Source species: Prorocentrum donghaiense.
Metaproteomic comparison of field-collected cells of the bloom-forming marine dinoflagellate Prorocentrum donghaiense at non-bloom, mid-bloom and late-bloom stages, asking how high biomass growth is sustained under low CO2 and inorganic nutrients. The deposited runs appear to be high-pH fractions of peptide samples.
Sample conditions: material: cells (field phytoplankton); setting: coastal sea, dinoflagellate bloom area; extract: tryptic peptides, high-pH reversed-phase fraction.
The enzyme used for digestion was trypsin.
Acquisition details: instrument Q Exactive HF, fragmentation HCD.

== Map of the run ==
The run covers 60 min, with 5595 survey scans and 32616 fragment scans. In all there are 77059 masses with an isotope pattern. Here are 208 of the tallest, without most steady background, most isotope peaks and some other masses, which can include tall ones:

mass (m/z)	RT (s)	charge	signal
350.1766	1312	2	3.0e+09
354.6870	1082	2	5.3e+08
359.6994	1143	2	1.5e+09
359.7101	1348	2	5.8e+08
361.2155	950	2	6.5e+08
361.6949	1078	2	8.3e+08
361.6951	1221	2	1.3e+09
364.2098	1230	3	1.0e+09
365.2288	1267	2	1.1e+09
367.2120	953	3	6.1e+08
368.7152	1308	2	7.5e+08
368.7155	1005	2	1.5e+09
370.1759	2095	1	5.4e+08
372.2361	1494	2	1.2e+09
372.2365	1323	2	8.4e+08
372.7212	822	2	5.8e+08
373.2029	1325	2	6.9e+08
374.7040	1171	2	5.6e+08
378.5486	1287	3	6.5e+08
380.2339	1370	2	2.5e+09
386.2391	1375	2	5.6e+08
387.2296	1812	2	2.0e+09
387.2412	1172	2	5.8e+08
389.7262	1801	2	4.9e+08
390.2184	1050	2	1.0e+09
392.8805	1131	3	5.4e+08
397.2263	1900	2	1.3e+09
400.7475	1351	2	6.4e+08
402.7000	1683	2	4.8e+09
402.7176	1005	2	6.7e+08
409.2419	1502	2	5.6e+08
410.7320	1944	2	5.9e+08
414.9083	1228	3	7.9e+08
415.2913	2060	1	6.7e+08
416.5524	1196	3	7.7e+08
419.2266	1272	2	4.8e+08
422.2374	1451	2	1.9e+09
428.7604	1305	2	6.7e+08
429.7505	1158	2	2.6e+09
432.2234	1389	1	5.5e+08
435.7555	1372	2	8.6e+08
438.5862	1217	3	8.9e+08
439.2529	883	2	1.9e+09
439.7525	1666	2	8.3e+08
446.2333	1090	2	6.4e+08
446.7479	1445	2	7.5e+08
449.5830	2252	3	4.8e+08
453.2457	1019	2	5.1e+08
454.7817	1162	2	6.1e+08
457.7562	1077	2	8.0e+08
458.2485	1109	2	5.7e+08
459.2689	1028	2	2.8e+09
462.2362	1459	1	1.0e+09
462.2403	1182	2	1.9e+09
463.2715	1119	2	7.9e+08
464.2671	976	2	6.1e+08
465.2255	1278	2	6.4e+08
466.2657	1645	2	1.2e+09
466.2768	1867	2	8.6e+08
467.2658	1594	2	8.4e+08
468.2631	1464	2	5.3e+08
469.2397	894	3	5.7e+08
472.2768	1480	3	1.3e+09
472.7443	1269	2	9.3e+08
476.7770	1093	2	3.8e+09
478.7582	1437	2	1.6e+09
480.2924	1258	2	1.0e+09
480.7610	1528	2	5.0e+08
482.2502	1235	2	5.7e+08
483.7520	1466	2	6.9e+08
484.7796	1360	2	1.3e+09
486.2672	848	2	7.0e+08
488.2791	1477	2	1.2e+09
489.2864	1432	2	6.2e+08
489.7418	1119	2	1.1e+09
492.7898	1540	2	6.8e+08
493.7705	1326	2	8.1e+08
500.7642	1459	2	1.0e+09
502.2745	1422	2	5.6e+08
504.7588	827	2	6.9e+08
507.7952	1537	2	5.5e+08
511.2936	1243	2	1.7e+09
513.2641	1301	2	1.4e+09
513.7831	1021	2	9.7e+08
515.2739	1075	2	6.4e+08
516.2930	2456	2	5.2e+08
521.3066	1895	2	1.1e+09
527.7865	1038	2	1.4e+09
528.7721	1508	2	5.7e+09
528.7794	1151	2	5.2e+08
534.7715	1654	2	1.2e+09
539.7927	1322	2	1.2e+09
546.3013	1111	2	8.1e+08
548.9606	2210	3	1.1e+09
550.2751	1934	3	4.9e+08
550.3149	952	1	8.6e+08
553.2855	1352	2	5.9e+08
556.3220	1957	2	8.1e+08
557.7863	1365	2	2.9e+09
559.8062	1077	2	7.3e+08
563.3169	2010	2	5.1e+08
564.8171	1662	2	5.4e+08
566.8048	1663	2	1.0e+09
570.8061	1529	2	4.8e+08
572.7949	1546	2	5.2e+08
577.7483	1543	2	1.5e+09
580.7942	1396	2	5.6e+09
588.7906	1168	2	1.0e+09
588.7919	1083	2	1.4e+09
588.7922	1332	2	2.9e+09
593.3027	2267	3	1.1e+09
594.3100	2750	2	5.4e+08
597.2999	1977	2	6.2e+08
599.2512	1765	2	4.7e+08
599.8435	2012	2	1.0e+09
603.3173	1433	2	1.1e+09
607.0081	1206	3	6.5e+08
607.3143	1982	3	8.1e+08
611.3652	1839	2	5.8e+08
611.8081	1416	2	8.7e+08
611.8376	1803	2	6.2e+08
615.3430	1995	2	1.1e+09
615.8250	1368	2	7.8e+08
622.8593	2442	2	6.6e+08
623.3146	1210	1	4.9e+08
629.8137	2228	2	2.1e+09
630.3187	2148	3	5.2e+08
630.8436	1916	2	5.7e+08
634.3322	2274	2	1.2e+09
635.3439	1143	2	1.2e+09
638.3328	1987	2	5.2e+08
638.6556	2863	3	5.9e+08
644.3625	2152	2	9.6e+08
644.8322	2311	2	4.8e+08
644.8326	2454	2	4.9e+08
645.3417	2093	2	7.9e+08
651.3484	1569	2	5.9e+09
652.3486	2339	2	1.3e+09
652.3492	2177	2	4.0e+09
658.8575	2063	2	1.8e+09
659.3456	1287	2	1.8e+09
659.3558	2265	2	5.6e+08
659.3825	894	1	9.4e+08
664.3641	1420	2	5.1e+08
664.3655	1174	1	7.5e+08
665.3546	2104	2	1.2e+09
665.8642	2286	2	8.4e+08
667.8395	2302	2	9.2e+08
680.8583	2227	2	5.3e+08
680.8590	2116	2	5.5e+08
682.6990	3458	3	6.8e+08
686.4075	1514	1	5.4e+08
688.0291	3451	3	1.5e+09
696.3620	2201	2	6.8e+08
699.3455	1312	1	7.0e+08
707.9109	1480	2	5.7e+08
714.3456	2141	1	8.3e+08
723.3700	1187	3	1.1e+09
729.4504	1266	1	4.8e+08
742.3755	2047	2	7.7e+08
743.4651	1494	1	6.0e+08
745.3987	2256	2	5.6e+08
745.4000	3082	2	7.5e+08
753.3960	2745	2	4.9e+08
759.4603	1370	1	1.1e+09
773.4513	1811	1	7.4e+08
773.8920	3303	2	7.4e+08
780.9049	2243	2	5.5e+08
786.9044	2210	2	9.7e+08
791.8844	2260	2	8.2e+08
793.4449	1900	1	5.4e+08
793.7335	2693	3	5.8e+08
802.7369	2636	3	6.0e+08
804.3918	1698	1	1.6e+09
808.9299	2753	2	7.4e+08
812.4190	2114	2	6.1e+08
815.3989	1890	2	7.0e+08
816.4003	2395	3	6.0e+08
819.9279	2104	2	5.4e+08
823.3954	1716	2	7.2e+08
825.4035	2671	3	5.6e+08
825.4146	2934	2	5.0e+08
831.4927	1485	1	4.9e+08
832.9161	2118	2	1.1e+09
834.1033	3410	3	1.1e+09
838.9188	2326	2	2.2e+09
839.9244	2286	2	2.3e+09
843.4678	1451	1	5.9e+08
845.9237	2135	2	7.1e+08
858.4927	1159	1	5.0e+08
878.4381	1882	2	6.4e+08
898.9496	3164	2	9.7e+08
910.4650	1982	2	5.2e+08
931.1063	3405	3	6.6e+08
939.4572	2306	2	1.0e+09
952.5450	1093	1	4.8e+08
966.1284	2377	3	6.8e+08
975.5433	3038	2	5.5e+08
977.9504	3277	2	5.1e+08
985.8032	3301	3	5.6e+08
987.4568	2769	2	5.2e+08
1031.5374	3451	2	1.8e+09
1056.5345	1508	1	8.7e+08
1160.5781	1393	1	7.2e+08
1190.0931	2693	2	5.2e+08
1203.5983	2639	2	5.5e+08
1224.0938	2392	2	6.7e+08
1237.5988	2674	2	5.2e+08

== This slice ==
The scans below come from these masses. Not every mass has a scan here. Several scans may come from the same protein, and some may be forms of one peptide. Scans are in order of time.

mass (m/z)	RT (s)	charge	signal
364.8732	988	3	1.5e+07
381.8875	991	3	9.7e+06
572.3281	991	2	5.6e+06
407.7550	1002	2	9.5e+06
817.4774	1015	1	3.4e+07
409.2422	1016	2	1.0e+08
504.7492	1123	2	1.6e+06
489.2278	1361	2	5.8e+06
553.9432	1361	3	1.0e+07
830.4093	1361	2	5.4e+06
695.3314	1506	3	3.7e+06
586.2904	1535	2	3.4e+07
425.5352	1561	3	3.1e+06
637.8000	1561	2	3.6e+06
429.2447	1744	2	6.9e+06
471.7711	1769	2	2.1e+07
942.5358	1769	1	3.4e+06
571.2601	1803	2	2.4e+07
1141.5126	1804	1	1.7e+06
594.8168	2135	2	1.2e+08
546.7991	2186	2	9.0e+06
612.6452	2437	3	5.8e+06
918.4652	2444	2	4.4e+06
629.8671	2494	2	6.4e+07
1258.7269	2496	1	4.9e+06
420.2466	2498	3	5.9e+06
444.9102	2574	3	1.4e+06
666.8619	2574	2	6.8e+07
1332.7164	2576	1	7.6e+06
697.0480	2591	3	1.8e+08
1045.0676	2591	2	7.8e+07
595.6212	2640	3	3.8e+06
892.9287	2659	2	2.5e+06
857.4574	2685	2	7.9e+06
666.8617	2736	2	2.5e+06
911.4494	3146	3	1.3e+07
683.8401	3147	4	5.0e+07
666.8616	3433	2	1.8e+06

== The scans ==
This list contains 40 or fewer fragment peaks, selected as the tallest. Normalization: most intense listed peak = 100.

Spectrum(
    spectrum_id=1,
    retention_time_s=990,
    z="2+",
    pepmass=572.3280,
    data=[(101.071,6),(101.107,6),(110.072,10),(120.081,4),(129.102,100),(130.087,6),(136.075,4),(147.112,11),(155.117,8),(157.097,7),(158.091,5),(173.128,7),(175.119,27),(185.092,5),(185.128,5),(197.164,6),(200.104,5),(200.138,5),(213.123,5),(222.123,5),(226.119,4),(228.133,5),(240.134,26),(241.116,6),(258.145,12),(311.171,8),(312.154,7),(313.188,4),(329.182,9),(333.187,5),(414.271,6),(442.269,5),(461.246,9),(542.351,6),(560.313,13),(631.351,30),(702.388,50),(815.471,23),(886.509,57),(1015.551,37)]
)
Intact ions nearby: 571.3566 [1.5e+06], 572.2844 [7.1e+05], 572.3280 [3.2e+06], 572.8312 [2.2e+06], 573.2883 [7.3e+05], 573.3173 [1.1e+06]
Putative peptide: KQ[+0.9840]ALAAVQSAR (99%)
Peaks accounted for: y(9) = 886.509 | y(7) = 702.388 | y(10) = 1015.551 | y(6) = 631.351 | y(1) = 175.119 | b(2)-18 = 240.134 | y(8) = 815.471 | y(5) = 560.313 | b(2) = 258.145 | b(3) = 329.182 | y(4) = 461.246 | b(3)-18 = 311.171 | b(3)-17 = 312.154 | b(2)-17 = 241.116 | a(1) = 101.107 | a(4) = 414.271 | Q immonium = 101.071 | b(4) = 442.269 | y(1)-17 = 158.091 | internal VQ-28 = 200.138 | y(3) = 333.187 | internal VQ = 228.133 | internal AL = 185.128

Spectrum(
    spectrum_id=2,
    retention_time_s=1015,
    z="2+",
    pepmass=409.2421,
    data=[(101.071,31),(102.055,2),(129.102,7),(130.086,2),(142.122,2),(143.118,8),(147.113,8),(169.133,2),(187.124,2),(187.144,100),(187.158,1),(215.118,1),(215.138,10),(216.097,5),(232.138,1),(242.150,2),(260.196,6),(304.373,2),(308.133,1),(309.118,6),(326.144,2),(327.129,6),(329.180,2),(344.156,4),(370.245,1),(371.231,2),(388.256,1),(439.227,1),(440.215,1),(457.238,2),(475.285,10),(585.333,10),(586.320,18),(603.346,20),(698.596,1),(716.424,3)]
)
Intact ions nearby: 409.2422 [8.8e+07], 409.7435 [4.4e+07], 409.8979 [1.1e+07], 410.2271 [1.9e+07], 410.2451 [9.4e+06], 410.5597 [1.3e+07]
Putative peptide: TLQSQLK (99%)
Peaks accounted for: a(2) = 187.144 | Q immonium = 101.071 | y(5) = 603.346 | y(5)-17 = 586.320 | y(4) = 475.285 | b(2) = 215.138 | y(5)-18 = 585.333 | y(1) = 147.113 | y(1)-18 = 129.102 | y(2) = 260.196 | internal QS = 216.097 | internal QSQ = 344.156 | y(6) = 716.424 | y(1)-17 = 130.086 | internal QSQ-18 = 326.144 | internal LQSQ = 457.238 | y(3)-17 = 371.231 | internal LQS = 329.180 | internal LQ = 242.150 | y(3) = 388.256 | y(3)-18 = 370.245

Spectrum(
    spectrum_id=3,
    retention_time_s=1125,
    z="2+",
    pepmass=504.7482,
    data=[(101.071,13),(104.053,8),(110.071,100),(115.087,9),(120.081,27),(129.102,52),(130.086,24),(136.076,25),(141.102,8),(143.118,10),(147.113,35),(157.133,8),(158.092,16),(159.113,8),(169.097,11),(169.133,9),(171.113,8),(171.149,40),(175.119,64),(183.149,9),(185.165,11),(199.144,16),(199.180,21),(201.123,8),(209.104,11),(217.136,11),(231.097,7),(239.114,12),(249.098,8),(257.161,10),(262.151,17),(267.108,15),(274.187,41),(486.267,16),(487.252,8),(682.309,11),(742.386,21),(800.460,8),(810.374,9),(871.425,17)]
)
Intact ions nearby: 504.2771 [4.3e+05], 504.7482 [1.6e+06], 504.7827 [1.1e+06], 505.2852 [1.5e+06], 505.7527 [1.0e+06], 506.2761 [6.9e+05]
Putative peptide: HEYYLAGR (90%)
Peaks accounted for: H immonium = 110.071 | y(1) = 175.119 | Y immonium = 136.076 | y(6) = 742.386 | y(7) = 871.425 | y(1)-17 = 158.092 | b(2) = 267.108 | a(2) = 239.114 | b(2)-18 = 249.098

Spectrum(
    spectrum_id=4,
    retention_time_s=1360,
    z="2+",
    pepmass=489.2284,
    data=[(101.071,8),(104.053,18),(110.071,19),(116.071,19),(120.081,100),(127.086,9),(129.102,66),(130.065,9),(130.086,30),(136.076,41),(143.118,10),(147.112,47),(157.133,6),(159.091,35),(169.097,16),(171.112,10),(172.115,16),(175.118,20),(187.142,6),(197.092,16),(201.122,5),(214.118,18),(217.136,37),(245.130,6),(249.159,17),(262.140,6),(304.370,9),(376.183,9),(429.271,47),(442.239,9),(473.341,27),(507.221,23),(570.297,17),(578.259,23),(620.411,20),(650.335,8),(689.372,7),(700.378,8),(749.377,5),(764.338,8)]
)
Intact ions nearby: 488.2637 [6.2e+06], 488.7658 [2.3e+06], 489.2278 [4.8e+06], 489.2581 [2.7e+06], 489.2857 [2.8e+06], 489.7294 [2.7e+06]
Putative peptide: VNWAMNDK (99%)
Peaks accounted for: y(1)-18 = 129.102 | y(1) = 147.112 | W immonium = 159.091 | y(1)-17 = 130.086 | y(5) = 578.259 | y(4) = 507.221 | b(2) = 214.118 | M immonium = 104.053 | b(2)-17 = 197.092 | y(3) = 376.183 | y(6) = 764.338 | y(2) = 262.140

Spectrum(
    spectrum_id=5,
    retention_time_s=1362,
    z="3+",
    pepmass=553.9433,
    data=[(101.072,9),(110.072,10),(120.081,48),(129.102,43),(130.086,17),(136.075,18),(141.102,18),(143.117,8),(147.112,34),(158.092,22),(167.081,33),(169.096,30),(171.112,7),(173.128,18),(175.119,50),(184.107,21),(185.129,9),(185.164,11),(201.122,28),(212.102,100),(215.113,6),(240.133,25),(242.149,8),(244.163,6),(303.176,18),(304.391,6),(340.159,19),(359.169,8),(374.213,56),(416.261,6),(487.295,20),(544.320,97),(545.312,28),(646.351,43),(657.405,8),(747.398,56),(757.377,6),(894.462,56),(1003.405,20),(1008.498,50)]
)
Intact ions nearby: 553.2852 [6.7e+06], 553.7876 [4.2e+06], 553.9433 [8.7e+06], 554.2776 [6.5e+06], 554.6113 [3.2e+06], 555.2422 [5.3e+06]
Putative peptide: TTHMTGTGTDLGLAAGR (90%)
Peaks accounted for: y(6) = 544.320 | y(4) = 374.213 | y(1) = 175.119 | y(1)-17 = 158.092 | y(5) = 487.295 | b(10) = 1003.405 | b(3) = 340.159 | y(3) = 303.176 | H immonium = 110.072 | internal GLA = 242.149 | y(7) = 657.405 | y(2)-17 = 215.113
Likely co-fragmented peptide: PNFTTEQIR (2+), giving b(2) = 212.102 | b(3) = 359.169 | y(3) = 416.261 | y(5) = 646.351 | y(6) = 747.398 | y(7) = 894.462

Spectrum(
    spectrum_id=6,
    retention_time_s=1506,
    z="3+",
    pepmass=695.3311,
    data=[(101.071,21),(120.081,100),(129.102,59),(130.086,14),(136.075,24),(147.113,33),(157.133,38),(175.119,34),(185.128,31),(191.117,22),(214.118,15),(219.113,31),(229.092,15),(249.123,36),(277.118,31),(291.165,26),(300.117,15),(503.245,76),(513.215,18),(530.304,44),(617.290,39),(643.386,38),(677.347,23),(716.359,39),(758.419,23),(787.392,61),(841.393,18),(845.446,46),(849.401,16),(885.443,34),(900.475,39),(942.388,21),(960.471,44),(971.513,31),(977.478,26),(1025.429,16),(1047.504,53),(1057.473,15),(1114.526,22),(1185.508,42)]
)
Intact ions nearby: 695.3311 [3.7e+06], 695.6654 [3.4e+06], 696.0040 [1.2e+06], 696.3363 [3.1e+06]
Putative peptide: unassigned

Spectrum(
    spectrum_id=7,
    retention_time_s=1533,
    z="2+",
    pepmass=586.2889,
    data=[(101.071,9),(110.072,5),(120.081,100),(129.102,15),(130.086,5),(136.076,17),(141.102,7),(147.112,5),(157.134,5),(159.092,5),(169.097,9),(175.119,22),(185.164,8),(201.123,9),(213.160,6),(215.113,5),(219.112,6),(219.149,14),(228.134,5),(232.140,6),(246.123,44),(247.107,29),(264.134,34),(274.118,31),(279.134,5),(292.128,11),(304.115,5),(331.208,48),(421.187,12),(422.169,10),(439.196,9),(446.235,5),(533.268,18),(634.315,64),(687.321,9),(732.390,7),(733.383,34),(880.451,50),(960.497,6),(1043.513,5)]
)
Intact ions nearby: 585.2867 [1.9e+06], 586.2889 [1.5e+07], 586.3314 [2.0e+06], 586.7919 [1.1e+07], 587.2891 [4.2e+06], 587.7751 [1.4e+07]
Putative peptide: QYFVTSDVGR (99%)
Peaks accounted for: F immonium = 120.081 | y(6) = 634.315 | y(8) = 880.451 | y(3) = 331.208 | a(2) = 264.134 | y(7) = 733.383 | b(2)-18 = 274.118 | y(1) = 175.119 | y(5) = 533.268 | Y immonium = 136.076 | b(3)-18 = 421.187 | b(2) = 292.128 | b(3)-17 = 422.169 | b(3) = 439.196 | internal VT = 201.123 | a(1) = 101.071 | y(2) = 232.140 | internal TSD = 304.115 | y(2)-17 = 215.113 | y(9) = 1043.513 | y(4) = 446.235

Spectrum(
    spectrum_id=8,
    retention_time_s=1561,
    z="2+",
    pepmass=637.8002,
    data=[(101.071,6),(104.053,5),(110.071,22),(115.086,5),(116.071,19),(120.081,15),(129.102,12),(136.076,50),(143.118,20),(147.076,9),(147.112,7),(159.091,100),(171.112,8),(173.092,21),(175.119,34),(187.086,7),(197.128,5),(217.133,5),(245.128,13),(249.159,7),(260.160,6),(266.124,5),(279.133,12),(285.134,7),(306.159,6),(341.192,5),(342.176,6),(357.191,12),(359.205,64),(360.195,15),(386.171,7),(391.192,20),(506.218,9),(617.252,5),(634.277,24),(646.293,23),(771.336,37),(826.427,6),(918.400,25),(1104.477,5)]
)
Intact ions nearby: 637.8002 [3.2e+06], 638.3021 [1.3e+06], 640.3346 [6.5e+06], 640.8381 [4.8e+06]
Putative peptide: GLWFHQDSER (99%)
Peaks accounted for: W immonium = 159.091 | y(6) = 771.336 | y(1) = 175.119 | y(7) = 918.400 | y(5) = 634.277 | H immonium = 110.071 | a(2) = 143.118 | y(3) = 391.192 | F immonium = 120.081 | b(3) = 357.191 | y(4) = 506.218 | b(2) = 171.112 | y(6)^2+ = 386.171 | internal FH = 285.134 | Q immonium = 101.071 | y(8) = 1104.477 | y(5)-17 = 617.252 | internal HQ = 266.124

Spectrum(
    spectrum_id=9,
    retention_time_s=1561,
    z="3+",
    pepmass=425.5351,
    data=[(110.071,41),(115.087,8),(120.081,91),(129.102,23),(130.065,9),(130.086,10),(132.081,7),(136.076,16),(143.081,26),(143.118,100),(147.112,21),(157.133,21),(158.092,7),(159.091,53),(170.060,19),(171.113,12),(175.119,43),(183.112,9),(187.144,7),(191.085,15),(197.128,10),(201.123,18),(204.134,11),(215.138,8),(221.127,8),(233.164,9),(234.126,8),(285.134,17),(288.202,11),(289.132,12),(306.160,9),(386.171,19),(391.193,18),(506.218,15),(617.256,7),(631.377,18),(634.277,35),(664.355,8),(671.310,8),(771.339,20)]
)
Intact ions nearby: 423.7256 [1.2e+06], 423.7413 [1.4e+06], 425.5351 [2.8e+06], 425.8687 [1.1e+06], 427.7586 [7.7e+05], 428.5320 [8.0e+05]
The same neutral mass as scan 8, in a different charge state and at about the same time. The peaks in common include that scan's b(2), y(1), y(3), y(4), y(5), y(6) and y(6)^2+.
Putative peptide: GLWFHQDSER (99%)
Peaks accounted for: a(2) = 143.118 | F immonium = 120.081 | W immonium = 159.091 | y(1) = 175.119 | H immonium = 110.071 | y(5) = 634.277 | y(6) = 771.339 | y(6)^2+ = 386.171 | y(3) = 391.193 | internal FH = 285.134 | y(4) = 506.218 | b(2) = 171.113 | y(1)-17 = 158.092 | y(5)-17 = 617.256

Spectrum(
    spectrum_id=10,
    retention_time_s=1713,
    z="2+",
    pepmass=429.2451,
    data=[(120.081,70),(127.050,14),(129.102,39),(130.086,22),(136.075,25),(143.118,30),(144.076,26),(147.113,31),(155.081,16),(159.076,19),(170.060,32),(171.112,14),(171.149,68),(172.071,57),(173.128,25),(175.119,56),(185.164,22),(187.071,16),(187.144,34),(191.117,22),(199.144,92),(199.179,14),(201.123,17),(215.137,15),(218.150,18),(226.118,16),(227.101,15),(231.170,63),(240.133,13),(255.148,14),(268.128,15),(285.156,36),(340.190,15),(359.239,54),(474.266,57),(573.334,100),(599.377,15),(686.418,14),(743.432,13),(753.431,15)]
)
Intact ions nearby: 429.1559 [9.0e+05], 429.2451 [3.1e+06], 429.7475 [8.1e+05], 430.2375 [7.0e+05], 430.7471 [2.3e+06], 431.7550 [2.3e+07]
Putative peptide: NGLVDALR (99%)
Peaks accounted for: y(5) = 573.334 | y(4) = 474.266 | b(2) = 172.071 | y(1) = 175.119 | y(3) = 359.239 | b(3) = 285.156 | a(2) = 144.076 | b(3)-17 = 268.128 | y(6) = 686.418 | y(7) = 743.432

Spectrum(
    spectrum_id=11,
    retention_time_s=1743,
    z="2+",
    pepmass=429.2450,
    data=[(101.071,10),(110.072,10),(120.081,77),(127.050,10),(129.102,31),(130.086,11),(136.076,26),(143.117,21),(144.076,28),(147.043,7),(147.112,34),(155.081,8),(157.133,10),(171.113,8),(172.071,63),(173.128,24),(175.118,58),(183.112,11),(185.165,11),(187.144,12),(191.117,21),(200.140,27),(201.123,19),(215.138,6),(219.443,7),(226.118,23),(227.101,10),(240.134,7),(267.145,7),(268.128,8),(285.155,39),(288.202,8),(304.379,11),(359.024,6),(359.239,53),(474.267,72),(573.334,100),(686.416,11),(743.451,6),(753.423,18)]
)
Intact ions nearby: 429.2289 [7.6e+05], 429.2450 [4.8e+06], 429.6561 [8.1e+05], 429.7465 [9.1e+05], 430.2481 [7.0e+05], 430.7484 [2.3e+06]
Same precursor as scan 10. Shared peaks include scan 10's b(2), b(3), y(1), y(3), y(4), y(5) and y(6).
Putative peptide: NGLVDALR (99%)
Peaks accounted for: y(5) = 573.334 | y(4) = 474.267 | b(2) = 172.071 | y(1) = 175.118 | y(3) = 359.239 | b(3) = 285.155 | a(2) = 144.076 | internal GL-28 = 143.117 | y(6) = 686.416 | y(2) = 288.202 | b(3)-17 = 268.128 | internal GL = 171.113 | b(3)-18 = 267.145

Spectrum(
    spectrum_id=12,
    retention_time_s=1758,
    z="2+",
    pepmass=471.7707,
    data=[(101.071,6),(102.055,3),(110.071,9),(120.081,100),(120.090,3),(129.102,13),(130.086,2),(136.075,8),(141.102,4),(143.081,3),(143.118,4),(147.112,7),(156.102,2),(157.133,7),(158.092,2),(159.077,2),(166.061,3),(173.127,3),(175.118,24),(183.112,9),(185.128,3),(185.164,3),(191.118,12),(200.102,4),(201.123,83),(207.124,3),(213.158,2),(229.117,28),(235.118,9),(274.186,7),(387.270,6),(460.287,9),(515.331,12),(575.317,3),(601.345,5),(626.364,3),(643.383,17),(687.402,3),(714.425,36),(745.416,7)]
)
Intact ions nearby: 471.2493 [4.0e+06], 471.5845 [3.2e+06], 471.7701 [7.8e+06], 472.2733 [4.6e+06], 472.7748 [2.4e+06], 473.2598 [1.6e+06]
Putative peptide: DLAQQLVR (99%)
Peaks accounted for: a(2) = 201.123 | y(6) = 714.425 | b(2) = 229.117 | y(1) = 175.118 | y(5) = 643.383 | y(4) = 515.331 | internal LA-28 = 157.133 | y(2) = 274.186 | Q immonium = 101.071 | y(3) = 387.270 | internal AQ = 200.102 | internal LV-28 = 185.164 | y(5)-17 = 626.364 | internal LA = 185.128 | y(1)-17 = 158.092 | internal LV = 213.158

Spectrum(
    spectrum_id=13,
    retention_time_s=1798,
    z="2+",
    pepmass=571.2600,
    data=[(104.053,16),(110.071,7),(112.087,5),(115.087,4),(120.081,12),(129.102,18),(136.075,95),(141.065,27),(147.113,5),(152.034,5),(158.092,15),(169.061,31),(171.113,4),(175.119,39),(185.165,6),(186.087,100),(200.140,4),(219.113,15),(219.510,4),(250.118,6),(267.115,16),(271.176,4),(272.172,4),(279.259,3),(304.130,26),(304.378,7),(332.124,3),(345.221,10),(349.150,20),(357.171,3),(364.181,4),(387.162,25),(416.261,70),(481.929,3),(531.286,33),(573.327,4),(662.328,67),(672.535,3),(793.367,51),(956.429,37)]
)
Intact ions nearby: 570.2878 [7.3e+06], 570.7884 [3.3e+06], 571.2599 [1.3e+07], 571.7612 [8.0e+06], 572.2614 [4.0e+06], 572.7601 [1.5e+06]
Putative peptide: ANYMMDAGLR (99%)
Peaks accounted for: b(2) = 186.087 | Y immonium = 136.075 | y(4) = 416.261 | y(6) = 662.328 | y(7) = 793.367 | y(1) = 175.119 | y(8) = 956.429 | y(5) = 531.286 | b(2)-17 = 169.061 | b(3) = 349.150 | M immonium = 104.053 | a(2) = 158.092 | y(3) = 345.221 | R-17 immonium = 112.087 | y(2)-17 = 271.176 | internal GL = 171.113 | b(3)-17 = 332.124

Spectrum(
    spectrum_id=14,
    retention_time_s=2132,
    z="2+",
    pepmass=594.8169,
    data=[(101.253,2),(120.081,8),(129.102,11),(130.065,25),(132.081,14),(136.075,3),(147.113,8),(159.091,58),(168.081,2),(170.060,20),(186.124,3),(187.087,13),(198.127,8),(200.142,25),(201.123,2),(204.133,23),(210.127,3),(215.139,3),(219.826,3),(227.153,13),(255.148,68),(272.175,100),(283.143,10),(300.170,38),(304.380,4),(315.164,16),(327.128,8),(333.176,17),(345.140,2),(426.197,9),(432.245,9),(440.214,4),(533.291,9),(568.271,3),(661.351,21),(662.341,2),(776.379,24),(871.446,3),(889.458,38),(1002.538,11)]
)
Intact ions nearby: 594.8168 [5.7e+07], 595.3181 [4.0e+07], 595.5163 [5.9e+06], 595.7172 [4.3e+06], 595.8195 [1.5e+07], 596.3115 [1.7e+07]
Putative peptide: unknown

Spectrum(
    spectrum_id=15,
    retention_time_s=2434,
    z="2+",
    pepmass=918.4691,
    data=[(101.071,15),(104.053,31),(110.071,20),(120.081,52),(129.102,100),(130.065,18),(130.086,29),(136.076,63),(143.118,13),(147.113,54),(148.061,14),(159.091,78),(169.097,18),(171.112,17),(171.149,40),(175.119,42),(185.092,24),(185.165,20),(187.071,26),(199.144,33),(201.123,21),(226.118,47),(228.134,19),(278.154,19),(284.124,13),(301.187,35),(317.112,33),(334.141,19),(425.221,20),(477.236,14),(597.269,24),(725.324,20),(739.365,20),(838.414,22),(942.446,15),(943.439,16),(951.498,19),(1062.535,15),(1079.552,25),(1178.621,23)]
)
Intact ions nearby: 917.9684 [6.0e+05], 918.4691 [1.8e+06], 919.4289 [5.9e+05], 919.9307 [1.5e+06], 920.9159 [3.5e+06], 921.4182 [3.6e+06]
Putative peptide: EGLDDKVQLIQGDFMK (90%)
Peaks accounted for: y(1)-18 = 129.102 | y(1) = 147.113 | F immonium = 120.081 | M immonium = 104.053 | y(1)-17 = 130.086 | b(2) = 187.071 | y(9) = 1079.552 | y(5) = 597.269 | y(10) = 1178.621 | y(7) = 838.414 | y(3) = 425.221 | b(7)-18 = 739.365 | y(6) = 725.324 | y(8) = 951.498 | y(2) = 278.154 | y(9)-17 = 1062.535 | Q immonium = 101.071

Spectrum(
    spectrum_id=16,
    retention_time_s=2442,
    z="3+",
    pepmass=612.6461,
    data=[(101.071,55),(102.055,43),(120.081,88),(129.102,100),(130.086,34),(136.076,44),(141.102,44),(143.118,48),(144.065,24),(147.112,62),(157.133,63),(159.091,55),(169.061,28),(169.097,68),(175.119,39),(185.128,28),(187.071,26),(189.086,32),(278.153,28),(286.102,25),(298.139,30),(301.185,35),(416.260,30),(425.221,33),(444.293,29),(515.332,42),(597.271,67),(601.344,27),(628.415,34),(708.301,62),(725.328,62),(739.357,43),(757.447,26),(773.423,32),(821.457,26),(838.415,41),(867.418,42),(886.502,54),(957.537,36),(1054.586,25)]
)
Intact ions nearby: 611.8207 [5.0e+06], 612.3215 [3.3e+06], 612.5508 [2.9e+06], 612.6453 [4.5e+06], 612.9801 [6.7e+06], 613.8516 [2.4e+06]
Same neutral mass as scan 15, at another charge and at about the same time. Shared peaks include scan 15's b(2), y(1), y(2), y(3), y(5), y(6) and y(7).
Putative peptide: EGLDDKVQLIQGDFMK (90%)
Peaks accounted for: y(1)-18 = 129.102 | F immonium = 120.081 | y(5) = 597.271 | y(6) = 725.328 | y(1) = 147.112 | y(6)-17 = 708.301 | Q immonium = 101.071 | b(7)-18 = 739.357 | a(1) = 102.055 | b(8)-18 = 867.418 | y(7) = 838.415 | y(1)-17 = 130.086 | y(3) = 425.221 | b(2)-18 = 169.061 | y(2) = 278.153 | b(2) = 187.071

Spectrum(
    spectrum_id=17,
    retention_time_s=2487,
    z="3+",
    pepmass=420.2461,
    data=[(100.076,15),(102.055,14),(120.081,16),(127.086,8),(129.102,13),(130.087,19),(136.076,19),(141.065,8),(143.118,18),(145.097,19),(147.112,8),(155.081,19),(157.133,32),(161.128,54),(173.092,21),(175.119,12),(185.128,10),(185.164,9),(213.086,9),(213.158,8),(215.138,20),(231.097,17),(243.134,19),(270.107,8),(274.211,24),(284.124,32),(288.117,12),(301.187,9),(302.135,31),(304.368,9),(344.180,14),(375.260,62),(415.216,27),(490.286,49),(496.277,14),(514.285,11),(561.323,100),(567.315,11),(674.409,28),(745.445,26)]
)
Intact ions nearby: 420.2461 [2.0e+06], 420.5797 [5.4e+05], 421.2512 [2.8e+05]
Putative peptide: SAELLALAETIK (99%)
Peaks accounted for: y(5) = 561.323 | y(4) = 490.286 | internal AET-18 = 284.124 | internal AET = 302.135 | y(6) = 674.409 | internal LAET = 415.216 | y(7) = 745.445 | y(1)-17 = 130.087 | E immonium = 102.055 | b(5)-18 = 496.277 | internal ETI = 344.180 | y(1)-18 = 129.102 | b(3) = 288.117 | b(5) = 514.285 | b(6)-18 = 567.315 | b(2)-18 = 141.065 | y(1) = 147.112 | b(3)-18 = 270.107

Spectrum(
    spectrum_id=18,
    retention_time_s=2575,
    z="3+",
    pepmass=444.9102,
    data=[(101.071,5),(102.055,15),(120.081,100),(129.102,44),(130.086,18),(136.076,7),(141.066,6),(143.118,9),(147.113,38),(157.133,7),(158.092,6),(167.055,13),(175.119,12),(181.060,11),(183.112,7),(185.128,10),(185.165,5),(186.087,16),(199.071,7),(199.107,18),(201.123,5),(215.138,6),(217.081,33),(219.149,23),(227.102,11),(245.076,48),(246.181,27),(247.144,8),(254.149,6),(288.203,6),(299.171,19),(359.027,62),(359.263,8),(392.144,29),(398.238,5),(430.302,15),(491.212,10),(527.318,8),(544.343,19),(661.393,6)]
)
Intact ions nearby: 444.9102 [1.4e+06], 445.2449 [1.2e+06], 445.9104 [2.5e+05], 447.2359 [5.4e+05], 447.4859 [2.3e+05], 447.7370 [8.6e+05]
Putative peptide: DEFVANINAIVK (99%)
Peaks accounted for: F immonium = 120.081 | b(2) = 245.076 | y(1)-18 = 129.102 | y(1) = 147.113 | a(2) = 217.081 | b(3) = 392.144 | y(2) = 246.181 | internal FV-28 = 219.149 | y(5) = 544.343 | internal ANI = 299.171 | y(1)-17 = 130.086 | internal AN = 186.087 | E immonium = 102.055 | y(4) = 430.302 | internal AI = 185.128 | b(4) = 491.212 | y(3) = 359.263 | y(5)-17 = 527.318 | internal FV = 247.144 | internal AI-28 = 157.133 | internal AN-28 = 158.092 | internal VANI = 398.238

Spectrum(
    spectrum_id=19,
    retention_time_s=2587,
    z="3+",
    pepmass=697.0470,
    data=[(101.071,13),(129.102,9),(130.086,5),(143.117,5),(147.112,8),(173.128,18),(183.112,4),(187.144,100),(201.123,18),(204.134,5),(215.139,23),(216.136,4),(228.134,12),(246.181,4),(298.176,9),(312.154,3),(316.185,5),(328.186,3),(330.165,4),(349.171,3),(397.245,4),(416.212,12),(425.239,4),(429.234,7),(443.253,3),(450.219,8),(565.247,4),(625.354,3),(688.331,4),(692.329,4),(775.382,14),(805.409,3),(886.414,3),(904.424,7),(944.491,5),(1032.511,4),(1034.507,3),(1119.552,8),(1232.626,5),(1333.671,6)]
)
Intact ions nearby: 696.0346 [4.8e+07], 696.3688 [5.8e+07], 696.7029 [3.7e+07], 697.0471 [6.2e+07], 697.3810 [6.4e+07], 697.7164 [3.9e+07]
Putative peptide: TLTVIDITLSKEPLDTSDK (99%)
Peaks accounted for: a(2) = 187.144 | b(2) = 215.139 | internal TV-28 = 173.128 | internal TV = 201.123 | y(7) = 775.382 | y(1)-18 = 129.102 | b(3)-18 = 298.176 | y(10) = 1119.552 | y(1) = 147.112 | y(4) = 450.219 | y(8) = 904.424 | internal TVID = 429.234 | y(12) = 1333.671 | y(1)-17 = 130.086 | b(3) = 316.185 | y(11) = 1232.626 | y(9) = 1032.511 | internal TV-18 = 183.112 | b(4)-18 = 397.245 | internal SK = 216.136 | y(5) = 565.247 | internal DIT = 330.165 | y(8)-18 = 886.414 | internal VID = 328.186 | y(3) = 349.171 | b(6)-18 = 625.354 | internal DIT-18 = 312.154

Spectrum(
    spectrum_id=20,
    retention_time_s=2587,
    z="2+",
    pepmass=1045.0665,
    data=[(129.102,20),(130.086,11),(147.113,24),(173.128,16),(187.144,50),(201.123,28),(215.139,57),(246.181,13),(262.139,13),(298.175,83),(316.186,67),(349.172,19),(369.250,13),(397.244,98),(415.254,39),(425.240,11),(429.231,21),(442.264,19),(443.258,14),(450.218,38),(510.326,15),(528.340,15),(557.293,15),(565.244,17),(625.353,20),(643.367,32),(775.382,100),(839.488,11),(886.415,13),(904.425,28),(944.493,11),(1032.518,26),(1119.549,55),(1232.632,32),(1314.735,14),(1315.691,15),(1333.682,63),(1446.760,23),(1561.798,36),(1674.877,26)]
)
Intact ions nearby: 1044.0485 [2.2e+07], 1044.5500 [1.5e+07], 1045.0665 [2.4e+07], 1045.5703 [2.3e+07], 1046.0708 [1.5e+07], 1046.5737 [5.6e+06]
Same neutral mass as scan 19, at another charge and at about the same time. The peaks in common include scan 19's y(4), y(5), y(7), y(8), y(9), y(10), y(11) and y(12).
Putative peptide: TLTVIDITLSKEPLDTSDK (99%)
Peaks accounted for: y(7) = 775.382 | b(4)-18 = 397.244 | b(3)-18 = 298.175 | b(3) = 316.186 | y(12) = 1333.682 | b(2) = 215.139 | y(10) = 1119.549 | a(2) = 187.144 | b(4) = 415.254 | y(4) = 450.218 | y(14) = 1561.798 | y(11) = 1232.632 | b(6) = 643.367 | y(8) = 904.425 | internal TV = 201.123 | y(9) = 1032.518 | y(15) = 1674.877 | y(1) = 147.113 | y(13) = 1446.760 | internal TVID = 429.231 | y(1)-18 = 129.102 | b(6)-18 = 625.353 | y(3) = 349.172 | y(5) = 565.244 | internal TV-28 = 173.128 | b(5)-18 = 510.326 | b(5) = 528.340 | y(8)-18 = 886.415 | y(2) = 262.139 | b(8)-18 = 839.488 | y(1)-17 = 130.086

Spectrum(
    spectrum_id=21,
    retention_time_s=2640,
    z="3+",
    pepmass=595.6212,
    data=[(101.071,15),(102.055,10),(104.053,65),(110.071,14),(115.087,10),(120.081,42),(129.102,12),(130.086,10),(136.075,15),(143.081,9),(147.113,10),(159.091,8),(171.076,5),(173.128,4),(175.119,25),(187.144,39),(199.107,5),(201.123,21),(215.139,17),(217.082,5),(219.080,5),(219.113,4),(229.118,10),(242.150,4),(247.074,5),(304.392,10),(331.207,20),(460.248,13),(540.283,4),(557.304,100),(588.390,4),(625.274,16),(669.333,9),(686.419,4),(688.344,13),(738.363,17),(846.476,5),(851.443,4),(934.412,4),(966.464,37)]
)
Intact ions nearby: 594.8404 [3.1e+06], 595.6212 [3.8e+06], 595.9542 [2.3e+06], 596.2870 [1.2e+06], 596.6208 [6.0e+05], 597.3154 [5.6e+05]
Putative peptide: AAVMHDIIDMMPEGVR (99%)
Peaks accounted for: y(5) = 557.304 | M immonium = 104.053 | b(9) = 966.464 | y(1) = 175.119 | internal DI-28 = 201.123 | y(3) = 331.207 | b(7) = 738.363 | b(6) = 625.274 | H immonium = 110.071 | y(6) = 688.344 | y(4) = 460.248 | a(2) = 115.087 | internal DI = 229.118 | E immonium = 102.055 | b(2) = 143.081 | internal DM-28 = 219.080 | internal DM = 247.074 | y(8) = 934.412 | b(3) = 242.150 | y(5)-17 = 540.283 | b(8) = 851.443

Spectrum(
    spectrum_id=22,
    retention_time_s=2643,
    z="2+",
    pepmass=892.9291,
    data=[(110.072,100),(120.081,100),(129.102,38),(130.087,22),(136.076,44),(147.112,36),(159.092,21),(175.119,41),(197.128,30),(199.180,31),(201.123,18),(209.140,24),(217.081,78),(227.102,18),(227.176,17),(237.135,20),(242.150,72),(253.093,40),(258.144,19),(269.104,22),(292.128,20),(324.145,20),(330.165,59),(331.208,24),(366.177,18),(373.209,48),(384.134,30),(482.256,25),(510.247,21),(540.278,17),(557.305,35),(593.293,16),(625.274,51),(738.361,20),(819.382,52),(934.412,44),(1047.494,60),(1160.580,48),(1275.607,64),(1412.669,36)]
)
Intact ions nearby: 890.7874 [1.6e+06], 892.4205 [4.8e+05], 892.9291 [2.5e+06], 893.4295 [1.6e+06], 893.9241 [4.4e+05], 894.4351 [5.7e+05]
Same neutral mass as scan 21, in a different charge state and at about the same time. The peaks in common include scan 21's b(3), b(6), b(7), y(1), y(3), y(5) and y(8).
Putative peptide: AAVMHDIIDMMPEGVR (99%)
Peaks accounted for: H immonium = 110.072 | b(3) = 242.150 | y(11) = 1275.607 | y(9) = 1047.494 | y(7) = 819.382 | b(6) = 625.274 | y(10) = 1160.580 | y(8) = 934.412 | y(1) = 175.119 | internal HD = 253.093 | y(12) = 1412.669 | y(5) = 557.305 | internal II-28 = 199.180 | internal MHD = 384.134 | a(5) = 482.256 | y(3) = 331.208 | b(5) = 510.247 | b(7) = 738.361 | internal HDI = 366.177 | internal PE = 227.102 | internal II = 227.176 | y(5)-17 = 540.278

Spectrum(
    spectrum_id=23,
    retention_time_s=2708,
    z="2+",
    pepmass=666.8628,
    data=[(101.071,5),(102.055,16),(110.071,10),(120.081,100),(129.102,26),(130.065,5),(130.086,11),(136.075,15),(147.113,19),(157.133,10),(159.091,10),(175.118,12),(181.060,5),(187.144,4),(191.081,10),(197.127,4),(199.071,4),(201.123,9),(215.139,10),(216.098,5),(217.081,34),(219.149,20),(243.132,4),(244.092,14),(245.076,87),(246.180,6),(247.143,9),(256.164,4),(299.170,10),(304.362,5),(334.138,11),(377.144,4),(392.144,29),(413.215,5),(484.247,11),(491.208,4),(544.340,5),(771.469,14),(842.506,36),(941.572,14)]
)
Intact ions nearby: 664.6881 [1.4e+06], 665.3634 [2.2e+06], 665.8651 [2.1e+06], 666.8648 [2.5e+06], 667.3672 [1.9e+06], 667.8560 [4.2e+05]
The same neutral mass as scan 18, at another charge, but 2 min later. Shared peaks include that scan's b(2), b(3), b(4), y(1), y(2) and y(5).
Putative peptide: DEFVANINAIVK (99%)
Peaks accounted for: F immonium = 120.081 | b(2) = 245.076 | y(8) = 842.506 | a(2) = 217.081 | b(3) = 392.144 | y(1)-18 = 129.102 | internal FV-28 = 219.149 | y(1) = 147.113 | E immonium = 102.055 | y(7) = 771.469 | y(9) = 941.572 | y(1)-17 = 130.086 | internal ANI = 299.170 | internal FV = 247.143 | y(2) = 246.180 | y(5) = 544.340 | internal ANIN = 413.215 | b(4) = 491.208

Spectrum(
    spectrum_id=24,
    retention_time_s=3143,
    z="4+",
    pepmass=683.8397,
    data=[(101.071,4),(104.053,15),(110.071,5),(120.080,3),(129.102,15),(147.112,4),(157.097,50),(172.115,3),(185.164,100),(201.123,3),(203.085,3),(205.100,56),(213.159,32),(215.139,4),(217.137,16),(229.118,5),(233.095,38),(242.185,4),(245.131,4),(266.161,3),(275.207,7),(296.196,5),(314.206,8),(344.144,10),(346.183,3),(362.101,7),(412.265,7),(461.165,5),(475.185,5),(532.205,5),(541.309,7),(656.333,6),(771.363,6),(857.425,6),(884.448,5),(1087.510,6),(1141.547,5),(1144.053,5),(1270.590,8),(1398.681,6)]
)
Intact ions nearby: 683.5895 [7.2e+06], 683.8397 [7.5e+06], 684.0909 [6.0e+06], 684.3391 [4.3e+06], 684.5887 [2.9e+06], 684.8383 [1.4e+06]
Putative peptide: VVSM[+15.9949]IENMVAMLKQ[+0.9840]EQLDDEHKK (55%); alternatively VVSMIENM[+15.9949]VAMLKQ[+0.9840]EQLDDEHKK (40%)
Peaks accounted for, taking the likeliest candidate: M immonium = 104.053 | y(1)-18 = 129.102 | y(10) = 1270.590 | y(3) = 412.265 | y(4) = 541.309 | y(2) = 275.207 | y(5) = 656.333 | y(11) = 1398.681 | y(14)^2+ = 857.425 | y(6) = 771.363 | b(19)-18^2+ = 1087.510 | y(9) = 1141.547 | y(7) = 884.448 | H immonium = 110.071 | Q immonium = 101.071 | y(1) = 147.112

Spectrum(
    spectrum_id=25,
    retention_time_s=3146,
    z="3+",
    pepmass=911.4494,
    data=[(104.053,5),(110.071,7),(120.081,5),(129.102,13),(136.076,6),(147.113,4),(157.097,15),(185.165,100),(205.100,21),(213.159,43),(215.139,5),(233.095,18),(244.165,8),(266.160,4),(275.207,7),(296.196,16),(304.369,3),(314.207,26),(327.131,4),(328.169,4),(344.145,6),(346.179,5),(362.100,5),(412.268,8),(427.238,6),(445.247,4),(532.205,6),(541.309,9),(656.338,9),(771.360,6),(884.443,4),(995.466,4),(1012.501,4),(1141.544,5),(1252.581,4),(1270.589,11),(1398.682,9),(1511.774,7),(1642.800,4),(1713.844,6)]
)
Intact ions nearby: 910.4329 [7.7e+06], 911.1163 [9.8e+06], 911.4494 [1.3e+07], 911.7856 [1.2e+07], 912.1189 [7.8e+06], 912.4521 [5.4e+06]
Putative peptide: VVSM[+15.9949]IENMVAMLKQ[+0.9840]EQLDDEHKK (70%); alternatively VVSMIENM[+15.9949]VAMLKQ[+0.9840]EQLDDEHKK (25%)
Peaks accounted for, taking the likeliest candidate: y(1)-18 = 129.102 | y(10) = 1270.589 | y(11) = 1398.682 | y(4) = 541.309 | y(5) = 656.338 | y(3) = 412.268 | H immonium = 110.071 | y(2) = 275.207 | y(12) = 1511.774 | y(14) = 1713.844 | y(6) = 771.360 | internal LDD = 344.145 | M immonium = 104.053 | y(9) = 1141.544 | y(13) = 1642.800 | y(7) = 884.443 | y(8) = 1012.501 | y(10)-18 = 1252.581 | y(1) = 147.113 | y(8)-17 = 995.466

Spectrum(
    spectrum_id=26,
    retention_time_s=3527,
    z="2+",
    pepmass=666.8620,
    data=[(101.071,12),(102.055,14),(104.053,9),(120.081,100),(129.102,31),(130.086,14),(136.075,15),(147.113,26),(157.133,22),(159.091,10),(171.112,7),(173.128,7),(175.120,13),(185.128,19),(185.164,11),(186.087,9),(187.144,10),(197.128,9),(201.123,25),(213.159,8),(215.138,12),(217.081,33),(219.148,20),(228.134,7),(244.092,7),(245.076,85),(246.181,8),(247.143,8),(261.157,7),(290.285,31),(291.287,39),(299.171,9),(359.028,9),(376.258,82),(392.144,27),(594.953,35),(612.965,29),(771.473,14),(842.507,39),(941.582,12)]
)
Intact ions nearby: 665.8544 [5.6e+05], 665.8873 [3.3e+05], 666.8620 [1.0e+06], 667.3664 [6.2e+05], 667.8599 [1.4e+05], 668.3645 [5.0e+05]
Same neutral mass as scan 18, at another charge, but 16 min later. Shared peaks include that scan's b(2), b(3), y(1) and y(2).
Putative peptide: DEFVANINAIVK (99%)
Peaks accounted for: F immonium = 120.081 | b(2) = 245.076 | y(8) = 842.507 | a(2) = 217.081 | y(1)-18 = 129.102 | b(3) = 392.144 | y(1) = 147.113 | internal AI-28 = 157.133 | internal FV-28 = 219.148 | internal AI = 185.128 | E immonium = 102.055 | y(1)-17 = 130.086 | y(7) = 771.473 | y(9) = 941.582 | internal IV-28 = 185.164 | internal ANI = 299.171 | internal AN = 186.087 | y(2) = 246.181 | internal IV = 213.159 | internal FV = 247.143 | internal NI = 228.134 | internal VA = 171.112

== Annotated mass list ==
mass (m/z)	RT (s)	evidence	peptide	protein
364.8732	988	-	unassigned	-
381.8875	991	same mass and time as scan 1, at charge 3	KQ[+0.9840]ALAAVQSAR	Uncharacterized protein (A0ABN9SYR4)
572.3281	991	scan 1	KQ[+0.9840]ALAAVQSAR	Uncharacterized protein (A0ABN9SYR4)
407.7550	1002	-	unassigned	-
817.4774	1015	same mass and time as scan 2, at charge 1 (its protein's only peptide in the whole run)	TLQSQLK	PSI-F (A0ABN9TIW7) (rests on one peptide)
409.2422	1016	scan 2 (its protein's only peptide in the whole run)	TLQSQLK	PSI-F (A0ABN9TIW7) (rests on one peptide)
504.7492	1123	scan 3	HEYYLAGR	Methyltransferase (A0ABN9TYW1)
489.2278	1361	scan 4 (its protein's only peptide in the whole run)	VNWAMNDK	Thioredoxin-like protein 4A (A0ABN9X185) (rests on one peptide)
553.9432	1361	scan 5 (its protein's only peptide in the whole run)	TTHMTGTGTDLGLAAGR	DUF1275 domain-containing protein (A0ABN9RUC7) (rests on one peptide)
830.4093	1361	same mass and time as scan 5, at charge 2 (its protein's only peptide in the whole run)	TTHMTGTGTDLGLAAGR	DUF1275 domain-containing protein (A0ABN9RUC7) (rests on one peptide)
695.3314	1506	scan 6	unassigned	-
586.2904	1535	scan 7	QYFVTSDVGR	FAD-binding domain-containing protein (A0ABN9YGY2)
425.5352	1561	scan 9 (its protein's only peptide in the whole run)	GLWFHQDSER	WH1 domain-containing protein (A0ABN9QX16) (rests on one peptide)
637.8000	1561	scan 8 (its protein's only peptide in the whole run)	GLWFHQDSER	WH1 domain-containing protein (A0ABN9QX16) (rests on one peptide)
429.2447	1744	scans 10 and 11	NGLVDALR	FAD-binding domain-containing protein (A0ABN9YGY2)
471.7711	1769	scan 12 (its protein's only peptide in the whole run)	DLAQQLVR	Arginine biosynthesis bifunctional protein ArgJ, mitochondrial (A0ABN9Q8D0) (rests on one peptide)
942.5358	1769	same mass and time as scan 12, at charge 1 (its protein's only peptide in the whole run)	DLAQQLVR	Arginine biosynthesis bifunctional protein ArgJ, mitochondrial (A0ABN9Q8D0) (rests on one peptide)
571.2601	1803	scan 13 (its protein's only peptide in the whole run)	ANYMMDAGLR	Uncharacterized protein (A0ABN9XB44) (rests on one peptide)
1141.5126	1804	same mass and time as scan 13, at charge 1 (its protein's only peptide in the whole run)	ANYMMDAGLR	Uncharacterized protein (A0ABN9XB44) (rests on one peptide)
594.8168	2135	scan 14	unassigned	-
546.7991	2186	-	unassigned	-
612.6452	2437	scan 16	EGLDDKVQLIQGDFMK	Methyltransferase (A0ABN9TYW1)
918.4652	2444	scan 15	EGLDDKVQLIQGDFMK	Methyltransferase (A0ABN9TYW1)
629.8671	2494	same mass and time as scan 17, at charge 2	SAELLALAETIK	Uncharacterized protein (A0ABN9SYR4)
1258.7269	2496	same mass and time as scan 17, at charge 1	SAELLALAETIK	Uncharacterized protein (A0ABN9SYR4)
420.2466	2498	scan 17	SAELLALAETIK	Uncharacterized protein (A0ABN9SYR4)
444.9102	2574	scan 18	DEFVANINAIVK	Uncharacterized protein (A0ABN9SYR4)
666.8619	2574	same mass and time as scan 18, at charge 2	DEFVANINAIVK	Uncharacterized protein (A0ABN9SYR4)
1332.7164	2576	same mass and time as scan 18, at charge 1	DEFVANINAIVK	Uncharacterized protein (A0ABN9SYR4)
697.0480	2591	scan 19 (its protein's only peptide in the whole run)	TLTVIDITLSKEPLDTSDK	DNA/RNA-binding protein Alba-like domain-containing protein (A0ABN9UDQ0) (rests on one peptide)
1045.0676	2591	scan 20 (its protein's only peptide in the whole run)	TLTVIDITLSKEPLDTSDK	DNA/RNA-binding protein Alba-like domain-containing protein (A0ABN9UDQ0) (rests on one peptide)
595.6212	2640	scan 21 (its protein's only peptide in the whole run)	AAVMHDIIDMMPEGVR	PROCN domain-containing protein (A0ABN9YFG4) (rests on one peptide)
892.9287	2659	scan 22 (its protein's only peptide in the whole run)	AAVMHDIIDMMPEGVR	PROCN domain-containing protein (A0ABN9YFG4) (rests on one peptide)
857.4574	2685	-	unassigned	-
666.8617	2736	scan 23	DEFVANINAIVK	Uncharacterized protein (A0ABN9SYR4)
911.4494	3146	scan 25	VVSM[+15.9949]IENMVAMLKQ[+0.9840]EQLDDEHKK (site uncertain)	Uncharacterized protein (A0ABN9SYR4)
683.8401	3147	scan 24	VVSM[+15.9949]IENMVAMLKQ[+0.9840]EQLDDEHKK (site uncertain)	Uncharacterized protein (A0ABN9SYR4)
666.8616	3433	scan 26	DEFVANINAIVK	Uncharacterized protein (A0ABN9SYR4)

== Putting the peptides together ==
- Scans 1, 17, 18, 23, 24, 25 and 26: 4 peptides of Uncharacterized protein (PCOR1329_LOCUS33872, A0ABN9SYR4, Prorocentrum cordatum). These scans cover residues 164-175, 341-352, 386-396 and 423-445 of its 757 residues.
- Scans 3, 15 and 16: 2 peptides of Methyltransferase (PCOR1329_LOCUS43456, A0ABN9TYW1, Prorocentrum cordatum). These scans cover residues 130-137 and 188-203 of its 389 residues.
- Scans 7, 10 and 11: 2 peptides of FAD-binding domain-containing protein (PCOR1329_LOCUS85763, A0ABN9YGY2, Prorocentrum cordatum). These scans cover residues 577-584 and 718-727 of its 982 residues.